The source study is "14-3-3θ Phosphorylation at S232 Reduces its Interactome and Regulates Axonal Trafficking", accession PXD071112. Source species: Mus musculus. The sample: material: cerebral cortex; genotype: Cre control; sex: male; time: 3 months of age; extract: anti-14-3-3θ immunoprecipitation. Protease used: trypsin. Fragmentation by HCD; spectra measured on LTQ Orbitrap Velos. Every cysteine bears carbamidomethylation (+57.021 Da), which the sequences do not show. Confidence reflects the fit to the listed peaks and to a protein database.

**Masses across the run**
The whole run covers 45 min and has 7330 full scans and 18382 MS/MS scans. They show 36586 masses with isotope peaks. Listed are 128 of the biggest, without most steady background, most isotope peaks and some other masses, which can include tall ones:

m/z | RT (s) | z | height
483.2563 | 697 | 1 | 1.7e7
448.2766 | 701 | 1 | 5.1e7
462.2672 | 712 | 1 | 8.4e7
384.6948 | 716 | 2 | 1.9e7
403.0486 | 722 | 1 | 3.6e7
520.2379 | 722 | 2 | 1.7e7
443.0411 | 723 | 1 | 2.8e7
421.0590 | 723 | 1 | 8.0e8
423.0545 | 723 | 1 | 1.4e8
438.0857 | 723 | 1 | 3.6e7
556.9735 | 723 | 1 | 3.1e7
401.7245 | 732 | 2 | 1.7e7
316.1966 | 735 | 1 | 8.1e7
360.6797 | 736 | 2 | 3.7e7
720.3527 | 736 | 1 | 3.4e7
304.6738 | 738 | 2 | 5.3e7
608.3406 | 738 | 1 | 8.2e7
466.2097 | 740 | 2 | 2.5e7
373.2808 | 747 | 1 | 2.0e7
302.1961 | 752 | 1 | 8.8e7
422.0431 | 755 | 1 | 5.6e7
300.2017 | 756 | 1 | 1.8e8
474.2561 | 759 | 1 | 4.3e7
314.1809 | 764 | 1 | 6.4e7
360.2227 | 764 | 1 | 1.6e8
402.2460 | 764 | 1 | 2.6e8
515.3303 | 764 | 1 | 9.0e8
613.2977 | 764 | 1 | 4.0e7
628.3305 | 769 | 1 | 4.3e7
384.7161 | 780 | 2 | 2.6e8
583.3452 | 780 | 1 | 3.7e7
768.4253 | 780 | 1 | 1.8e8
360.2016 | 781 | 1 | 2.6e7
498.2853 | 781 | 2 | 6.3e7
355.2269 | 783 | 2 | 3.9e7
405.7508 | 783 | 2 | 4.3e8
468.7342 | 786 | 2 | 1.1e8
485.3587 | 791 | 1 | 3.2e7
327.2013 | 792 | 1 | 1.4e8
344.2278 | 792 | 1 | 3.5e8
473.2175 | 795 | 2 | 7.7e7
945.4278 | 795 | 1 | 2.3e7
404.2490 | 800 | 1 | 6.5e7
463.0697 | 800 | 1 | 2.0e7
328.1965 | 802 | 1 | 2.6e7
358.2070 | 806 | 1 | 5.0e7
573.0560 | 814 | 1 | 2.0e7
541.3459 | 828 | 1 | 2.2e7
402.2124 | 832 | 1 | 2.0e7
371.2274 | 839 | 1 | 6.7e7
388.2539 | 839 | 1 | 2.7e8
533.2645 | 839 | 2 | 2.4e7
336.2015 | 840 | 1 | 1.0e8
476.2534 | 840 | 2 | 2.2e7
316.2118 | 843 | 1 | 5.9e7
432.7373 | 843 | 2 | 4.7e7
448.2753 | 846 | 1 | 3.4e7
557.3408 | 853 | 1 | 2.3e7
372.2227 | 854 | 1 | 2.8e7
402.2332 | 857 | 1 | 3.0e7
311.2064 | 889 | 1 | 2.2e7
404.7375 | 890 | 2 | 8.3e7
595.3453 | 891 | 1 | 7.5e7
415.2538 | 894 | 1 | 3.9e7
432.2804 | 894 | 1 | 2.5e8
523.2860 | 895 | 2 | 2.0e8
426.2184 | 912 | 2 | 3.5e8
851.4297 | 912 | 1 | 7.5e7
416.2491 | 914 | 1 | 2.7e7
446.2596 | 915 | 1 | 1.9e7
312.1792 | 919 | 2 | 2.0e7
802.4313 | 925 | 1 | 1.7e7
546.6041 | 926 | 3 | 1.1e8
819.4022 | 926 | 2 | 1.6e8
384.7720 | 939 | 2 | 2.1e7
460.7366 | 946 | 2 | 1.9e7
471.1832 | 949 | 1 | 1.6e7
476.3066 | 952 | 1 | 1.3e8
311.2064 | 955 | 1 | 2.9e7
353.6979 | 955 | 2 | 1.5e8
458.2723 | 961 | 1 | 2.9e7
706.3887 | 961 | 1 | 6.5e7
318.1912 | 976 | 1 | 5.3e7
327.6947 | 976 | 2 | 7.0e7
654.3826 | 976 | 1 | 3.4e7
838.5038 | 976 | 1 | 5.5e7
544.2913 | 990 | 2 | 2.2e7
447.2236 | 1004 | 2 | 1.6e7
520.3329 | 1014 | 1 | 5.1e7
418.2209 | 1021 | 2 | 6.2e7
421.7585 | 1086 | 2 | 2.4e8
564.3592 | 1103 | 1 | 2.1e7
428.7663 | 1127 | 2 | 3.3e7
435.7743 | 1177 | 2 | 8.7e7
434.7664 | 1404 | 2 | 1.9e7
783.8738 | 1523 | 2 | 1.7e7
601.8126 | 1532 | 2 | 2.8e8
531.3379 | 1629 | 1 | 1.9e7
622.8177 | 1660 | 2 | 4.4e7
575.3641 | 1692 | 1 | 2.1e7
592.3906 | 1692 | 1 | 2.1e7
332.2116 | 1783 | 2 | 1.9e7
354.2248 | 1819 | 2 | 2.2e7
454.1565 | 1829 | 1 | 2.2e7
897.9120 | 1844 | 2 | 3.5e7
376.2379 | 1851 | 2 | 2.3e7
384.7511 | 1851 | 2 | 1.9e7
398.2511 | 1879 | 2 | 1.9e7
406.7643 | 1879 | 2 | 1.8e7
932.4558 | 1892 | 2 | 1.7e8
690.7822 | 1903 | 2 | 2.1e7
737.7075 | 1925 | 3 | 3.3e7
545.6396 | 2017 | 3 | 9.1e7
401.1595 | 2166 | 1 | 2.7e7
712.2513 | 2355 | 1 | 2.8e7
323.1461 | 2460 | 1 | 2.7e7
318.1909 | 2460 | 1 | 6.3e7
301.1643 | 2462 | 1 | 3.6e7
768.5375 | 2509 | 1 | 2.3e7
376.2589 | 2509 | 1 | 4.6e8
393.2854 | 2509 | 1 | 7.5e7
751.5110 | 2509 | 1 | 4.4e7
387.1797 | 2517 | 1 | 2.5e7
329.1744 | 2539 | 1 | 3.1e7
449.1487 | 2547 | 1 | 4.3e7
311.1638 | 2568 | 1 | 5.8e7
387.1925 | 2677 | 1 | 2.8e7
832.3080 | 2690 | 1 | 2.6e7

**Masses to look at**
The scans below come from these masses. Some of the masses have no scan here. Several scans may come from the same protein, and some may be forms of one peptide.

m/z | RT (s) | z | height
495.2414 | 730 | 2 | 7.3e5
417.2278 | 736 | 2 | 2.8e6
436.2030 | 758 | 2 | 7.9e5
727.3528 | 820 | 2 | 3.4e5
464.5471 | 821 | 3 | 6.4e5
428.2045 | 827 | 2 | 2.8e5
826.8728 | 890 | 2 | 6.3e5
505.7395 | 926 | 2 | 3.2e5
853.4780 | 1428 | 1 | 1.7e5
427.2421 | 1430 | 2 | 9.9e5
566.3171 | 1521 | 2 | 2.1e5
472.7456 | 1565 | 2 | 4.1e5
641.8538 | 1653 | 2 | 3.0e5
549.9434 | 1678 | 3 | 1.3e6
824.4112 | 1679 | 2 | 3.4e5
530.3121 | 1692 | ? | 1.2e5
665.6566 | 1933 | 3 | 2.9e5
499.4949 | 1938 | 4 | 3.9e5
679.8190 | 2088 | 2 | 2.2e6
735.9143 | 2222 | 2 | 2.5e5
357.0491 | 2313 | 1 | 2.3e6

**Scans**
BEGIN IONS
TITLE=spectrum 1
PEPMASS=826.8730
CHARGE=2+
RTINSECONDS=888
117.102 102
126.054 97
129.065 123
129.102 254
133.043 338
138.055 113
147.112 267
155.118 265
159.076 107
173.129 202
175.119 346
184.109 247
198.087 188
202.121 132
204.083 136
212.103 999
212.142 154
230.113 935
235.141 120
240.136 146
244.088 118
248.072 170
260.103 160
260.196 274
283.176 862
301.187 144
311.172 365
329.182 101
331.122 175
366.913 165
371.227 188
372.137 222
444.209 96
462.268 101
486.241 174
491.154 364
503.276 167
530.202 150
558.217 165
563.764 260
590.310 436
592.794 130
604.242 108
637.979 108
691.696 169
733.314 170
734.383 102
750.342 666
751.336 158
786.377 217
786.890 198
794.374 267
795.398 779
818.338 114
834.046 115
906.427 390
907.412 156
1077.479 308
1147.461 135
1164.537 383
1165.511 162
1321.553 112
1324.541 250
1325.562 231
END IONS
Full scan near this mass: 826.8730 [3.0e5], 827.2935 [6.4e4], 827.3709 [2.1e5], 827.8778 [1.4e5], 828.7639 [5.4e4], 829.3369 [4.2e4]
Ions assigned: 147.112 y1 +K, 260.196 y2 +L, 503.276 y4 +NE, 590.310 y5 +S, 750.342 y6 +C, 906.427 y8 +GV, 1077.479 y10 +GN, 1164.537 y11 +S, 1324.541 y12 +C, 129.065 b2 +AG, 230.113 b3 +T, 329.182 b4 +V, 129.102 y1-H2O, 371.227 y3-H2O, 733.314 y6-NH3, 212.103 b3-H2O, 311.172 b4-H2O, 202.121 a3, 301.187 a4, 818.338 prec-NH3++, 159.076 int(GT), 244.088 int(NE), 248.072 int(CS), 260.103 int(VC), 331.122 int(SNE), 444.209 int(SNEL), 491.154 int(CSNE), 133.043 imm(C(cam)), 751.336 y6 13C, 1325.562 y12 13C
What it could be:
* AGTVCSGNGVCSNELK (prob. 0.99)
Protein: Disintegrin and metalloproteinase domain-containing protein 22 (Adam22, Q9R1V6)

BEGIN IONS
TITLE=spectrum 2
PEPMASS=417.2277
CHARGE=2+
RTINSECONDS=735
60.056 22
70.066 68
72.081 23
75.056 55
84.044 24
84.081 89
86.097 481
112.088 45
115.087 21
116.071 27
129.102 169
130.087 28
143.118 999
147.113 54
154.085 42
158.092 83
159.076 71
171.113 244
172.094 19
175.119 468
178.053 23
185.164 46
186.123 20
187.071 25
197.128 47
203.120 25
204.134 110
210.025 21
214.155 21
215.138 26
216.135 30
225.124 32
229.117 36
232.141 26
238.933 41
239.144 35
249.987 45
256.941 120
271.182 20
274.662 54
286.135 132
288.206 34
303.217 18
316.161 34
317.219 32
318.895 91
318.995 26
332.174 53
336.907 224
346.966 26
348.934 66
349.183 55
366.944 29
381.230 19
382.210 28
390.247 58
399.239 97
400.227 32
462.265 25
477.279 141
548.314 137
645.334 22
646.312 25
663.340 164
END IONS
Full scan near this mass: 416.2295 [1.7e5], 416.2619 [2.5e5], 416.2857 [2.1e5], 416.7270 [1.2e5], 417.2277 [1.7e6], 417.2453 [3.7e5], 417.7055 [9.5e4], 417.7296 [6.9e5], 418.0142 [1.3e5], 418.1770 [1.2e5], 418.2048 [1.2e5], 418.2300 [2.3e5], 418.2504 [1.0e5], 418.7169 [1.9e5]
Ions assigned: 175.119 y1 +R, 303.217 y2 +K, 390.247 y3 +S, 477.279 y4 +S, 239.144 y4++, 548.314 y5 +A, 274.662 y5++, 663.340 y6 +D, 332.174 y6++, 171.113 b2 +GL, 286.135 b3 +D, 158.092 y1-NH3, 645.334 y6-H2O, 646.312 y6-NH3, 143.118 a2, 159.076 int(AS), 187.071 int(DA), 216.135 int(SK), 229.117 int(LD), 84.081 imm(K-NH3), 86.097 imm(L/I), 112.088 imm(R-NH3)
What it could be:
* GLDASSKR (prob. 0.99)
Protein: a variant or close relative of SRC kinase signaling inhibitor 1 (Srcin1, Q9QWI6)

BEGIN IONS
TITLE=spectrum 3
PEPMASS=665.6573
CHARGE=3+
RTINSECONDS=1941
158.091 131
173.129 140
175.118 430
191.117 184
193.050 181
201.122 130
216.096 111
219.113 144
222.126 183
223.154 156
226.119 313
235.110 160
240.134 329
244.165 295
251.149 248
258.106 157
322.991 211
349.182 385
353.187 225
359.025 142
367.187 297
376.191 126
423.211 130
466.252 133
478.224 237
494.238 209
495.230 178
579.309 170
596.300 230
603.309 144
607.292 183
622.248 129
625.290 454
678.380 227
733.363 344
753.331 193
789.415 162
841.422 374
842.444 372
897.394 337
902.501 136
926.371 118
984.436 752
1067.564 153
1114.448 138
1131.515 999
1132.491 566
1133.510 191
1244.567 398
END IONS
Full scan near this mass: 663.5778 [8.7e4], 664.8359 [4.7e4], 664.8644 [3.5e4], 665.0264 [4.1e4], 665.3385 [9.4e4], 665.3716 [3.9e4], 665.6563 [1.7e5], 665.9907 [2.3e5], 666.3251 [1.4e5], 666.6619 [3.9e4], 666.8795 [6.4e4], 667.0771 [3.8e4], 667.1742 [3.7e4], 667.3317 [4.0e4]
Ions assigned: 175.118 y1 +R, 349.182 y3 +SS, 478.224 y4 +E, 625.290 y5 +F, 753.331 y6 +Q, 897.394 y8 +GS, 984.436 y9 +S, 1131.515 y10 +F, 1244.567 y11 +L, 376.191 b7++, 158.091 y1-NH3, 607.292 y5-H2O, 1114.448 y10-NH3, 240.134 b2-H2O, 596.300 b6-H2O, 733.363 b7-H2O, 367.187 b7-H2O++, 216.096 int(SQ), 223.154 int(HL-CO), 235.110 int(FS), 251.149 int(HL), 258.106 int(ADA)
What it could be:
* EKADAVHLFSGSQFESSR (prob. 0.99)
Protein: Disintegrin and metalloproteinase domain-containing protein 22 (Adam22, Q9R1V6)

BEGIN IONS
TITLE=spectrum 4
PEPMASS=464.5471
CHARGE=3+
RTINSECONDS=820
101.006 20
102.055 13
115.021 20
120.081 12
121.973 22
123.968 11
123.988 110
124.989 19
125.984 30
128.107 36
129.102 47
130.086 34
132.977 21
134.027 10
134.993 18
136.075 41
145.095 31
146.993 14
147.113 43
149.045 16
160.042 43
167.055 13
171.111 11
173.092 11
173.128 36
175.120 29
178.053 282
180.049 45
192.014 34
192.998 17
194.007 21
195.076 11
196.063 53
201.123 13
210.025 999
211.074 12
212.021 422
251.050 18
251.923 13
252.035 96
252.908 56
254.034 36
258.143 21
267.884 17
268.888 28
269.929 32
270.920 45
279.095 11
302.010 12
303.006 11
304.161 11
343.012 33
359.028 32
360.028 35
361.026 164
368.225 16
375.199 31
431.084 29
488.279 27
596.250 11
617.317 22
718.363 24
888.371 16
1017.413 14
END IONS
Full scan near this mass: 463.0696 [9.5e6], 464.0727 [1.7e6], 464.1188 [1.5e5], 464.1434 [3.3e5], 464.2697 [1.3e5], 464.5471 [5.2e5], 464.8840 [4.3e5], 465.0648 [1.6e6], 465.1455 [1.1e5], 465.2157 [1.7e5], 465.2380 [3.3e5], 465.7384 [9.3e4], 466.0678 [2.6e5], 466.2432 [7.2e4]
Ions assigned: 147.113 y1 +K, 596.250 y9++, 201.123 b2 +VT, 129.102 y1-H2O, 130.086 y1-NH3, 258.143 y2-H2O, 173.128 a2, 102.055 imm(E), 136.075 imm(Y)
What it could be:
* VTASDRYCYEK (prob. 0.60)
* another sequence or form (prob. 0.40)
Protein: Disintegrin and metalloproteinase domain-containing protein 22 (Adam22, Q9R1V6), if the peptide is right

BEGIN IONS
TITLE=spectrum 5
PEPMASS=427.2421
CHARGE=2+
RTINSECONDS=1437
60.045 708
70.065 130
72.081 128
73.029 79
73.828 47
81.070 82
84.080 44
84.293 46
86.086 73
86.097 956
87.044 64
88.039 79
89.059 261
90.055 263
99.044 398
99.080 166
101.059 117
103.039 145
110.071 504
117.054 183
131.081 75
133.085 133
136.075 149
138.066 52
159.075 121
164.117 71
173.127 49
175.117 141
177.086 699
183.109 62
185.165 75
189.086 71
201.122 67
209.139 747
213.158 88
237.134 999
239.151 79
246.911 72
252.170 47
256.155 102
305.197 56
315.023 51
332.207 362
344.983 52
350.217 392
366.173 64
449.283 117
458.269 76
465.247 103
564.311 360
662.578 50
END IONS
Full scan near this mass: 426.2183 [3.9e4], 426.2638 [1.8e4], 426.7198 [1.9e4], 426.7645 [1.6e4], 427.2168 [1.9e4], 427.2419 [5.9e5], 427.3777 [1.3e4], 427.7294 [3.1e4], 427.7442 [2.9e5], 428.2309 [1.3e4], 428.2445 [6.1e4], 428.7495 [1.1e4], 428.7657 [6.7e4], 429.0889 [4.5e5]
Ions assigned: 90.055 y1 +A, 177.086 y2 +S, 237.134 b2 +HV, 350.217 b3 +I, 449.283 b4 +V, 564.311 b5 +D, 159.075 y2-H2O, 332.207 b3-H2O, 209.139 a2, 173.127 int(LS-CO), 183.109 int(LS-H2O), 185.165 int(VI-CO), 201.122 int(LS), 213.158 int(VI), 60.045 imm(S), 72.081 imm(V), 86.097 imm(L/I), 88.039 imm(D), 110.071 imm(H)
What it could be:
* HVIVDLSA (prob. 0.99)
Protein: Leucine-rich glioma-inactivated protein 1 (Lgi1, Q9JIA1)

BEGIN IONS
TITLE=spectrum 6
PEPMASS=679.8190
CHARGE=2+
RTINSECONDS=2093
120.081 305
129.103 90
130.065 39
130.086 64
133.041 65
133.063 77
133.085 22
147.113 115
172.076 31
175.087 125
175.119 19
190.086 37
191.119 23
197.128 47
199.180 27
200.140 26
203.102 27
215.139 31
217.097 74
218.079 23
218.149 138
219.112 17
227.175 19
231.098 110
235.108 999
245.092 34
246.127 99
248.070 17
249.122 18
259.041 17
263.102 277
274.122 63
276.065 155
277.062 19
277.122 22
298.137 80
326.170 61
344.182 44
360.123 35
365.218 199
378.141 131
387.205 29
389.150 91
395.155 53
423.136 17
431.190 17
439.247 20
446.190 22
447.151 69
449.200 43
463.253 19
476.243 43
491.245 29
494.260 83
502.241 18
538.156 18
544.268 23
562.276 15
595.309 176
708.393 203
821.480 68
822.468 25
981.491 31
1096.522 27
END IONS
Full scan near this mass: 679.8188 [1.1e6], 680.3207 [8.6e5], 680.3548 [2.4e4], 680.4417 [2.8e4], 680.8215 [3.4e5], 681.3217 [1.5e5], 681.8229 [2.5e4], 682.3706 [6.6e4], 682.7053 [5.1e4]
Ions assigned: 147.113 y1 +K, 218.149 y2 +A, 365.218 y3 +F, 494.260 y4 +E, 595.309 y5 +T, 708.393 y6 +I, 821.480 y7 +I, 1096.522 y9 +DC, 263.102 b2 +DF, 538.156 b4 +DC, 129.103 y1-H2O, 130.086 y1-NH3, 200.140 y2-H2O, 476.243 y4-H2O, 245.092 b2-H2O, 360.123 b3-H2O, 235.108 a2, 191.119 int(FA-CO), 197.128 int(IT-H2O), 199.180 int(II-CO), 203.102 int(TE-CO), 215.139 int(IT), 219.112 int(FA), 227.175 int(II), 231.098 int(TE), 246.127 int(CI-CO), 248.070 int(DC-CO), 249.122 int(EF-CO), 274.122 int(CI), 276.065 int(DC), 277.122 int(EF), 326.170 int(ITE-H2O), 344.182 int(ITE), 387.205 int(CII), 389.150 int(DCI), 423.136 int(FDC), 449.200 int(TEFA), 491.245 int(ITEF), 120.081 imm(F), 133.041 imm(C(cam)), 277.062 int(DC) 13C
What it could be:
* DFDCIITEFAK (prob. 0.99)
Protein: Leucine-rich glioma-inactivated protein 1 (Lgi1, Q9JIA1)

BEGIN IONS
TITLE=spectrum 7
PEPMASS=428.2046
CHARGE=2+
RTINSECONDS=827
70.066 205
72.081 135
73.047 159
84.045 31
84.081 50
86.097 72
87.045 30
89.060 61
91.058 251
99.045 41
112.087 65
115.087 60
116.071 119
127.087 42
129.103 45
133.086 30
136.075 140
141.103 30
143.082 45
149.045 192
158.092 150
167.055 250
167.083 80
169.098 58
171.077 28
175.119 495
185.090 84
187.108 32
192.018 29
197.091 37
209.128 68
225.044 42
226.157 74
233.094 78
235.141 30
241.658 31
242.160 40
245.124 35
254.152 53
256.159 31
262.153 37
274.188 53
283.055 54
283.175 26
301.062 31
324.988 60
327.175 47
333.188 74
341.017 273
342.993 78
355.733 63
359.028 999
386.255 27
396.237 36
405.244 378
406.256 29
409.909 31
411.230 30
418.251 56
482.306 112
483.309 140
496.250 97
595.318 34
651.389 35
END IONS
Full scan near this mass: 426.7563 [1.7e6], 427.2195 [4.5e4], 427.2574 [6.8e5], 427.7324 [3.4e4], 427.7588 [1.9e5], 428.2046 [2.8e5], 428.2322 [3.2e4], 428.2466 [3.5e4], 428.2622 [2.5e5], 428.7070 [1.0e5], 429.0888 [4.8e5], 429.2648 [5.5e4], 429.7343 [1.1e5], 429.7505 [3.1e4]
Ions assigned: 175.119 y1 +R, 262.153 y2 +S, 333.188 y3 +A, 496.250 y4 +Y, 595.318 y5 +V, 158.092 y1-NH3, 245.124 y2-NH3, 233.094 a2, 72.081 imm(V), 84.045 imm(E-H2O), 112.087 imm(R-NH3), 136.075 imm(Y)
What it could be:
* EMVYASR (prob. 0.99)
Protein: SRC kinase signaling inhibitor 1 (Srcin1, Q9QWI6)

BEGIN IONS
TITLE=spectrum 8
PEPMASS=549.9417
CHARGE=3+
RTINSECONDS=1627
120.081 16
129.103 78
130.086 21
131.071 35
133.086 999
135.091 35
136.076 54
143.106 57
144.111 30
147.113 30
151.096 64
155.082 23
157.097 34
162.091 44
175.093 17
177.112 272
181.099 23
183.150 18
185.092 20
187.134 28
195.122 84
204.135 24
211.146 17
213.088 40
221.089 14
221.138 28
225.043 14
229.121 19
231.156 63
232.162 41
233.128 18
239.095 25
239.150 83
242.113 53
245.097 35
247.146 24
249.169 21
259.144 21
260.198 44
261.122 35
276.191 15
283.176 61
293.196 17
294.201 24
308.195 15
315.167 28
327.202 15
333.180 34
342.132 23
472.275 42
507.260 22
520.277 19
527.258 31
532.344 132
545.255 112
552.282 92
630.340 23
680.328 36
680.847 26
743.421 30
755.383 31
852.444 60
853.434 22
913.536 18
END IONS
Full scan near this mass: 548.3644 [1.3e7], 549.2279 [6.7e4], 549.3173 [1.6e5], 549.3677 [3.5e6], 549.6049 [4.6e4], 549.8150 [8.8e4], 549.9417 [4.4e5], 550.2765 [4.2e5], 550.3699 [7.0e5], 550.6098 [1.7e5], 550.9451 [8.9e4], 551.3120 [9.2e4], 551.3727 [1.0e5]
Ions assigned: 147.113 y1 +K, 204.135 y2 +G, 333.180 y3 +E, 545.255 y5 +PD, 755.383 y7 +PL, 852.444 y8 +P, 552.282 b4, 129.103 y1-H2O, 130.086 y1-NH3, 315.167 y3-H2O, 136.076 imm(Y), 853.434 y8 13C
What it could be:
* KYPYPM[Oxidation]PPLPDEGK (prob. 0.90)
Protein: Disintegrin and metalloproteinase domain-containing protein 22 (Adam22, Q9R1V6)

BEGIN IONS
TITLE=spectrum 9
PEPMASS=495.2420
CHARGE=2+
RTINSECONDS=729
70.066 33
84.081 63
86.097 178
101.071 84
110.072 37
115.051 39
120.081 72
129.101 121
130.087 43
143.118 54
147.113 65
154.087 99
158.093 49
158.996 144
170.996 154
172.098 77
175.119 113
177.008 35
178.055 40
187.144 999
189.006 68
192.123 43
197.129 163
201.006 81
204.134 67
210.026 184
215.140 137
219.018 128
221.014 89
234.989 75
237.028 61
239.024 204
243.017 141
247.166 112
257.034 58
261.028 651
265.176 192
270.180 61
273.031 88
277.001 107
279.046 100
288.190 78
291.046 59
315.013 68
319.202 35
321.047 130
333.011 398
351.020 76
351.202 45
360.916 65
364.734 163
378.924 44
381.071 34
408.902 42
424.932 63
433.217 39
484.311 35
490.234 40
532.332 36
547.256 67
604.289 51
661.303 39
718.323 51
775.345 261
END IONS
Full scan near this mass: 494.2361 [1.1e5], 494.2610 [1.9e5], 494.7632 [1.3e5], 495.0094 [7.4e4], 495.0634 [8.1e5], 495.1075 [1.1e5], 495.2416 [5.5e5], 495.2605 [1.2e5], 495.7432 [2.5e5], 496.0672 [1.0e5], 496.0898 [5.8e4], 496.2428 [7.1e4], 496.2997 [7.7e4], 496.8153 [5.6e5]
Ions assigned: 175.119 y1 +R, 433.217 y5, 490.234 y6 +G, 547.256 y7 +G, 604.289 y8 +G, 661.303 y9 +G, 718.323 y10 +G, 775.345 y11 +G, 215.140 b2 +TL, 158.093 y1-NH3, 197.129 b2-H2O, 187.144 a2, 86.097 imm(L/I)
What it could be:
* TLGGGGGGGSGGR (prob. 0.99)
Protein: SRC kinase signaling inhibitor 1 (Srcin1, Q9QWI6)

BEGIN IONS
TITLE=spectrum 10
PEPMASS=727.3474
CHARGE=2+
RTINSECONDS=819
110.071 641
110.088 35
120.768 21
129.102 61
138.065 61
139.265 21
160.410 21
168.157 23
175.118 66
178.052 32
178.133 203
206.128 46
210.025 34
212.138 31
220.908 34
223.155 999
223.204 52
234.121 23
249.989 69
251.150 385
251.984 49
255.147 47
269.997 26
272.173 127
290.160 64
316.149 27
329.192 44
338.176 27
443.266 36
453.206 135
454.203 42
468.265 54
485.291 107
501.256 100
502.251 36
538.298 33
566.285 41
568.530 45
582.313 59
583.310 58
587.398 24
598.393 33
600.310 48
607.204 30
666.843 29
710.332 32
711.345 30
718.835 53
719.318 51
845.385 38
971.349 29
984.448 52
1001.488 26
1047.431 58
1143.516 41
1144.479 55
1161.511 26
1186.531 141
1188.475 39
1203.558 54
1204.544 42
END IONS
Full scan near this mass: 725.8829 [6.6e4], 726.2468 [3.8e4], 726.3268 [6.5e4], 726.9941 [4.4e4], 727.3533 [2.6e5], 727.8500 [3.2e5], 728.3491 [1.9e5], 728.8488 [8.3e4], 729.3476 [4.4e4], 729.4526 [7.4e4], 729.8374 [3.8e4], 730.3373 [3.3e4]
Ions assigned: 175.118 y1 +R, 272.173 y2 +P, 485.291 y4 +GR, 1001.488 y8, 501.256 y8++, 1203.558 y10 +SD, 251.150 b2 +HI, 338.176 b3 +S, 453.206 b4 +D, 566.285 b5 +I, 255.147 y2-NH3, 468.265 y4-NH3, 582.313 y5-NH3, 711.345 y6-NH3, 984.448 y8-NH3, 1186.531 y10-NH3, 223.155 a2, 538.298 a5, 718.835 prec-NH3++, 316.149 int(ISD), 110.071 imm(H), 454.203 b4 13C, 1204.544 y10 13C
What it could be:
* HISDICENGRPR (prob. 0.90)
Protein: Disintegrin and metalloproteinase domain-containing protein 22 (Adam22, Q9R1V6)

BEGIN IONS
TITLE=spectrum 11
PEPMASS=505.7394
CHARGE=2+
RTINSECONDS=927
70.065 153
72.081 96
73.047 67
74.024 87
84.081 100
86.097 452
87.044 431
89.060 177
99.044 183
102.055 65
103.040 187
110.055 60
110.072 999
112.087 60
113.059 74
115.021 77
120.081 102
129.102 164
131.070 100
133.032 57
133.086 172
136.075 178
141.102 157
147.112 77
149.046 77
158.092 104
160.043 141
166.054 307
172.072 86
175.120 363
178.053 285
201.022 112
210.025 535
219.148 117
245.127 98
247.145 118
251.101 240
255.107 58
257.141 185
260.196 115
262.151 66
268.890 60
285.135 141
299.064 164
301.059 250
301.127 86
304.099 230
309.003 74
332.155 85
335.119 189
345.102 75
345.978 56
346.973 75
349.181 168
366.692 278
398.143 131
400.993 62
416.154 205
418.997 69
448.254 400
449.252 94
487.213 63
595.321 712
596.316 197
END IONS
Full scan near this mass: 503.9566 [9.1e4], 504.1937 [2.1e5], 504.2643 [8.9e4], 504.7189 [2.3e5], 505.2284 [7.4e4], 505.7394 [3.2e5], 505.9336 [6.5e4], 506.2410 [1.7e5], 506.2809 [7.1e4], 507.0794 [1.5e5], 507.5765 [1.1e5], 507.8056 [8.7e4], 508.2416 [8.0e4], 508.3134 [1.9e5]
Ions assigned: 175.120 y1 +R, 262.151 y2 +S, 349.181 y3 +S, 448.254 y4 +V, 595.321 y5 +F, 366.692 y6++ +H, 416.154 b3 +DYH, 158.092 y1-NH3, 245.127 y2-NH3, 332.155 y3-NH3, 398.143 b3-H2O, 251.101 a2, 72.081 imm(V), 110.072 imm(H), 112.087 imm(R-NH3), 120.081 imm(F), 136.075 imm(Y), 449.252 y4 13C, 596.316 y5 13C
What it could be:
* DYHFVSSR (prob. 0.99)
Protein: Disks large homolog 4 (Dlg4, Q62108)

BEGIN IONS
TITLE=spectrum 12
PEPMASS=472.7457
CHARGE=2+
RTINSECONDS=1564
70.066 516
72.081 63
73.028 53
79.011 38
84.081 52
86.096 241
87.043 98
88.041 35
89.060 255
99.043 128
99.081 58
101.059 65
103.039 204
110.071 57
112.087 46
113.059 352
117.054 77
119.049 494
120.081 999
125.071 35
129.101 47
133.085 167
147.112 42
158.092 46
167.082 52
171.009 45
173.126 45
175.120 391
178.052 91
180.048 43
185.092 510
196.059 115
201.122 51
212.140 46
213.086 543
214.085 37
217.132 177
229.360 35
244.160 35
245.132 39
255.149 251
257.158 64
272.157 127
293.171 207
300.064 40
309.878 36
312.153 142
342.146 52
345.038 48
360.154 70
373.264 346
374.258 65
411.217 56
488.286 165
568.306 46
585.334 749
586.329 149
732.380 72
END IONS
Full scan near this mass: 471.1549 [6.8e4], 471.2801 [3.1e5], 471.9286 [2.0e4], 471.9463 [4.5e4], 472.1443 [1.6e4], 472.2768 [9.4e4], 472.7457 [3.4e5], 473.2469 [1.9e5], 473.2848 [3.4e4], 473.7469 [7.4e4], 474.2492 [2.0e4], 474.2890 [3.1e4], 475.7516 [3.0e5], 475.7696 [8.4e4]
Ions assigned: 175.120 y1 +R, 488.286 y4 +DVV, 585.334 y5 +P, 293.171 y5++, 213.086 b2 +DP, 360.154 b3 +F, 158.092 y1-NH3, 257.158 y2-NH3, 568.306 y5-NH3, 342.146 b3-H2O, 88.041 a1, 185.092 a2, 217.132 int(PF-CO), 245.132 int(PF), 312.153 int(PDV), 411.217 int(PDVV), 70.066 imm(P), 72.081 imm(V), 112.087 imm(R-NH3), 120.081 imm(F), 214.085 b2 13C, 586.329 y5 13C
What it could be:
* DPFPDVVR (prob. 0.99)
Protein: Microtubule-associated serine/threonine-protein kinase 1 (Mast1, Q9R1L5)

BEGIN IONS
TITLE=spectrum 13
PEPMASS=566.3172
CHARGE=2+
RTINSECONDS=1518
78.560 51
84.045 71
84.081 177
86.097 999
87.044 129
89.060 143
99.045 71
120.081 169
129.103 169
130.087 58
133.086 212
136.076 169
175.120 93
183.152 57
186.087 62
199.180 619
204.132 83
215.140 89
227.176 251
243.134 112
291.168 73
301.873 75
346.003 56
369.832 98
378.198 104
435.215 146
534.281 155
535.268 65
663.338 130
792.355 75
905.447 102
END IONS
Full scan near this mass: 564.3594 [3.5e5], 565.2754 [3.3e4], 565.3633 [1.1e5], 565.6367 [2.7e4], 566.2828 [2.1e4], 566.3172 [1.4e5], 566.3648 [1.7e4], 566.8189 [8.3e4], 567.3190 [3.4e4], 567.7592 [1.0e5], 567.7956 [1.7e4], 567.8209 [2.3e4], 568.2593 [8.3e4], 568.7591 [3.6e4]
Ions assigned: 204.132 y2 +GK, 291.168 y3 +S, 378.198 y4 +S, 435.215 y5 +G, 534.281 y6 +V, 663.338 y7 +E, 792.355 y8 +E, 905.447 y9 +L, 227.176 b2 +LL, 129.103 y1-H2O, 130.087 y1-NH3, 199.180 a2, 215.140 int(LE-CO), 243.134 int(LE), 84.045 imm(E-H2O), 84.081 imm(K-NH3), 86.097 imm(L/I)
What it could be:
* LLLEEVGSSGK (prob. 0.99)
Protein: Double zinc ribbon and ankyrin repeat-containing protein 1 (Dzank1, Q8C008)

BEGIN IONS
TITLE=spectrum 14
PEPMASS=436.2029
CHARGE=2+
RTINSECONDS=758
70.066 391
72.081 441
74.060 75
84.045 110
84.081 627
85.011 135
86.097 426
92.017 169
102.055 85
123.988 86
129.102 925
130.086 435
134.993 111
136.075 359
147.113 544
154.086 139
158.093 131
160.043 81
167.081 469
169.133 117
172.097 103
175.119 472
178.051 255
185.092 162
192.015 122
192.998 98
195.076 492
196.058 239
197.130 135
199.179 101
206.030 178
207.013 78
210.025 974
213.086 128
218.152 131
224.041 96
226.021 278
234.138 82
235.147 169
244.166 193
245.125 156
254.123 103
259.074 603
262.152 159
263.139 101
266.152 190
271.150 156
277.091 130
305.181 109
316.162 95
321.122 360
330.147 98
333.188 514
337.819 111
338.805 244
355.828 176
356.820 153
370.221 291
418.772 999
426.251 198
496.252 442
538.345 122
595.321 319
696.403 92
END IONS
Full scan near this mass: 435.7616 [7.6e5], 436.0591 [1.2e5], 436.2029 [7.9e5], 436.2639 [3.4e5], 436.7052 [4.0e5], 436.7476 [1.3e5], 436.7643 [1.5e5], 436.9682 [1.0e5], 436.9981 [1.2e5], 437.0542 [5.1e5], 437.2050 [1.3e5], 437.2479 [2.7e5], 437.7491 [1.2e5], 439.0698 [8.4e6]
Against scan 7, this peptide measures about 16.00 Da heavier. Shared peaks include scan 7's y1, y2, y3, y4 and y5.
Ions assigned: 175.119 y1 +R, 262.152 y2 +S, 333.188 y3 +A, 496.252 y4 +Y, 595.321 y5 +V, 158.093 y1-NH3, 245.125 y2-NH3, 316.162 y3-NH3, 213.086 b2-CH4SO, 259.074 b2-H2O, 102.055 a1, 72.081 imm(V), 84.045 imm(E-H2O), 136.075 imm(Y)
What it could be:
* EM[Oxidation]VYASR (prob. 0.99)
Protein: SRC kinase signaling inhibitor 1 (Srcin1, Q9QWI6)

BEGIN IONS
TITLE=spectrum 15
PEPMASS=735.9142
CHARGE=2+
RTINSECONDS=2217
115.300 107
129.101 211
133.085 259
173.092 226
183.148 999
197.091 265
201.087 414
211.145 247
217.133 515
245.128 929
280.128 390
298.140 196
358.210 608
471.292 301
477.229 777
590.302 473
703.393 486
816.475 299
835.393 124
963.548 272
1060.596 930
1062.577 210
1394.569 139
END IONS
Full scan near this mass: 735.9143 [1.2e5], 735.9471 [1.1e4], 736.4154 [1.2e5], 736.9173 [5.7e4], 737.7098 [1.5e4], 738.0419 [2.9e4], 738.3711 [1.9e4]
Ions assigned: 477.229 y5, 590.302 y6 +L, 703.393 y7 +L, 816.475 y8 +I, 963.548 y9 +F, 1060.596 y10 +P, 201.087 b2 +EA, 298.140 b3 +P, 129.101 y1-H2O, 280.128 b3-H2O, 173.092 a2, 183.148 int(PL-CO), 211.145 int(PL), 217.133 int(PF-CO), 245.128 int(PF), 358.210 int(LPF), 471.292 int(LPFI)
What it could be:
* EAPLPFILLGGSEK (prob. 0.99)
Protein: Rap guanine nucleotide exchange factor 2 (Rapgef2, Q8CHG7)

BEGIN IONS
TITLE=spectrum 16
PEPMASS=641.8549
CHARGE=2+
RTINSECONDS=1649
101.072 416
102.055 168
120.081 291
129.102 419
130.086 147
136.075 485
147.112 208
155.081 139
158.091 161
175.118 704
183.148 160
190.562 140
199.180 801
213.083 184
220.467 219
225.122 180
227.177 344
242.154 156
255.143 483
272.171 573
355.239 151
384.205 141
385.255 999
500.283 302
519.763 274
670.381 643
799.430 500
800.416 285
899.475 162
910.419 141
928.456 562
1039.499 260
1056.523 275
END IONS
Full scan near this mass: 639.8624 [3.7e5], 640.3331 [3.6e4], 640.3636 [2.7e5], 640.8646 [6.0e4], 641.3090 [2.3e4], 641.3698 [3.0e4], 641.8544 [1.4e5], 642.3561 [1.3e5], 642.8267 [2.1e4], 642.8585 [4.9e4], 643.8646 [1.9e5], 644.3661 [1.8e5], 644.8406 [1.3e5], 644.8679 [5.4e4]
Ions assigned: 175.118 y1 +R, 272.171 y2 +P, 385.255 y3 +L, 500.283 y4 +D, 670.381 y6 +GI, 799.430 y7 +E, 928.456 y8 +E, 1056.523 y9 +Q, 227.177 b2 +IL, 355.239 b3 +Q, 158.091 y1-NH3, 255.143 y2-NH3, 1039.499 y9-NH3, 519.763 y9-H2O++, 199.180 a2, 242.154 int(LQ), 101.072 imm(Q), 102.055 imm(E)
What it could be:
* ILQEEGIDLPR (prob. 0.99)
Protein: Inositol hexakisphosphate and diphosphoinositol-pentakisphosphate kinase 1 (Ppip5k1, A2ARP1)

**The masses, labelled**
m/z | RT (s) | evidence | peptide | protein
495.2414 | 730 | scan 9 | TLGGGGGGGSGGR | Srcin1
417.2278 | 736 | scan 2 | GLDASSKR | a variant or close relative of Srcin1
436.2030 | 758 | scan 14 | EM[Oxidation]VYASR | Srcin1
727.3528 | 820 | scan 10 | HISDICENGRPR | Adam22
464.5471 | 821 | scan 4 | VTASDRYCYEK (uncertain) | Adam22, if the peptide is right
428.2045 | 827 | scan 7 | EMVYASR | Srcin1
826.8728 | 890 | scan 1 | AGTVCSGNGVCSNELK | Adam22
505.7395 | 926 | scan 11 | DYHFVSSR | Dlg4
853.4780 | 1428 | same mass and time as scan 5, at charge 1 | HVIVDLSA | Lgi1
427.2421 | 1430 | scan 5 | HVIVDLSA | Lgi1
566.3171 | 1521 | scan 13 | LLLEEVGSSGK | Dzank1
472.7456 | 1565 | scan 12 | DPFPDVVR | Mast1
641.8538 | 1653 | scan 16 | ILQEEGIDLPR | Ppip5k1
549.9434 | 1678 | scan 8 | KYPYPM[Oxidation]PPLPDEGK | Adam22
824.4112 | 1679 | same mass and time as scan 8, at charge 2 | KYPYPM[Oxidation]PPLPDEGK | Adam22
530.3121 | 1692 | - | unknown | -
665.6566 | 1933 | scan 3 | EKADAVHLFSGSQFESSR | Adam22
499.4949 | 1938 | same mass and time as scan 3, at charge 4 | EKADAVHLFSGSQFESSR | Adam22
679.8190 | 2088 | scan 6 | DFDCIITEFAK | Lgi1
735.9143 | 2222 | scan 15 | EAPLPFILLGGSEK | Rapgef2
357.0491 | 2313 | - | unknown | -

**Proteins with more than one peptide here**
- Scans 1, 3, 8 and 10: 4 peptides of Disintegrin and metalloproteinase domain-containing protein 22 (Adam22, Q9R1V6). These scans cover residues 320-337, 682-697, 818-829 and 877-890 of its 904 residues. Scan 4 may belong here too.
- Scans 2, 7, 9 and 14: 3 peptides of SRC kinase signaling inhibitor 1 (Srcin1, Q9QWI6) or of its close relatives.
- Scans 5 and 6: 2 peptides of Leucine-rich glioma-inactivated protein 1 (Lgi1, Q9JIA1). These scans cover residues 218-228 and 550-557 of its 557 residues.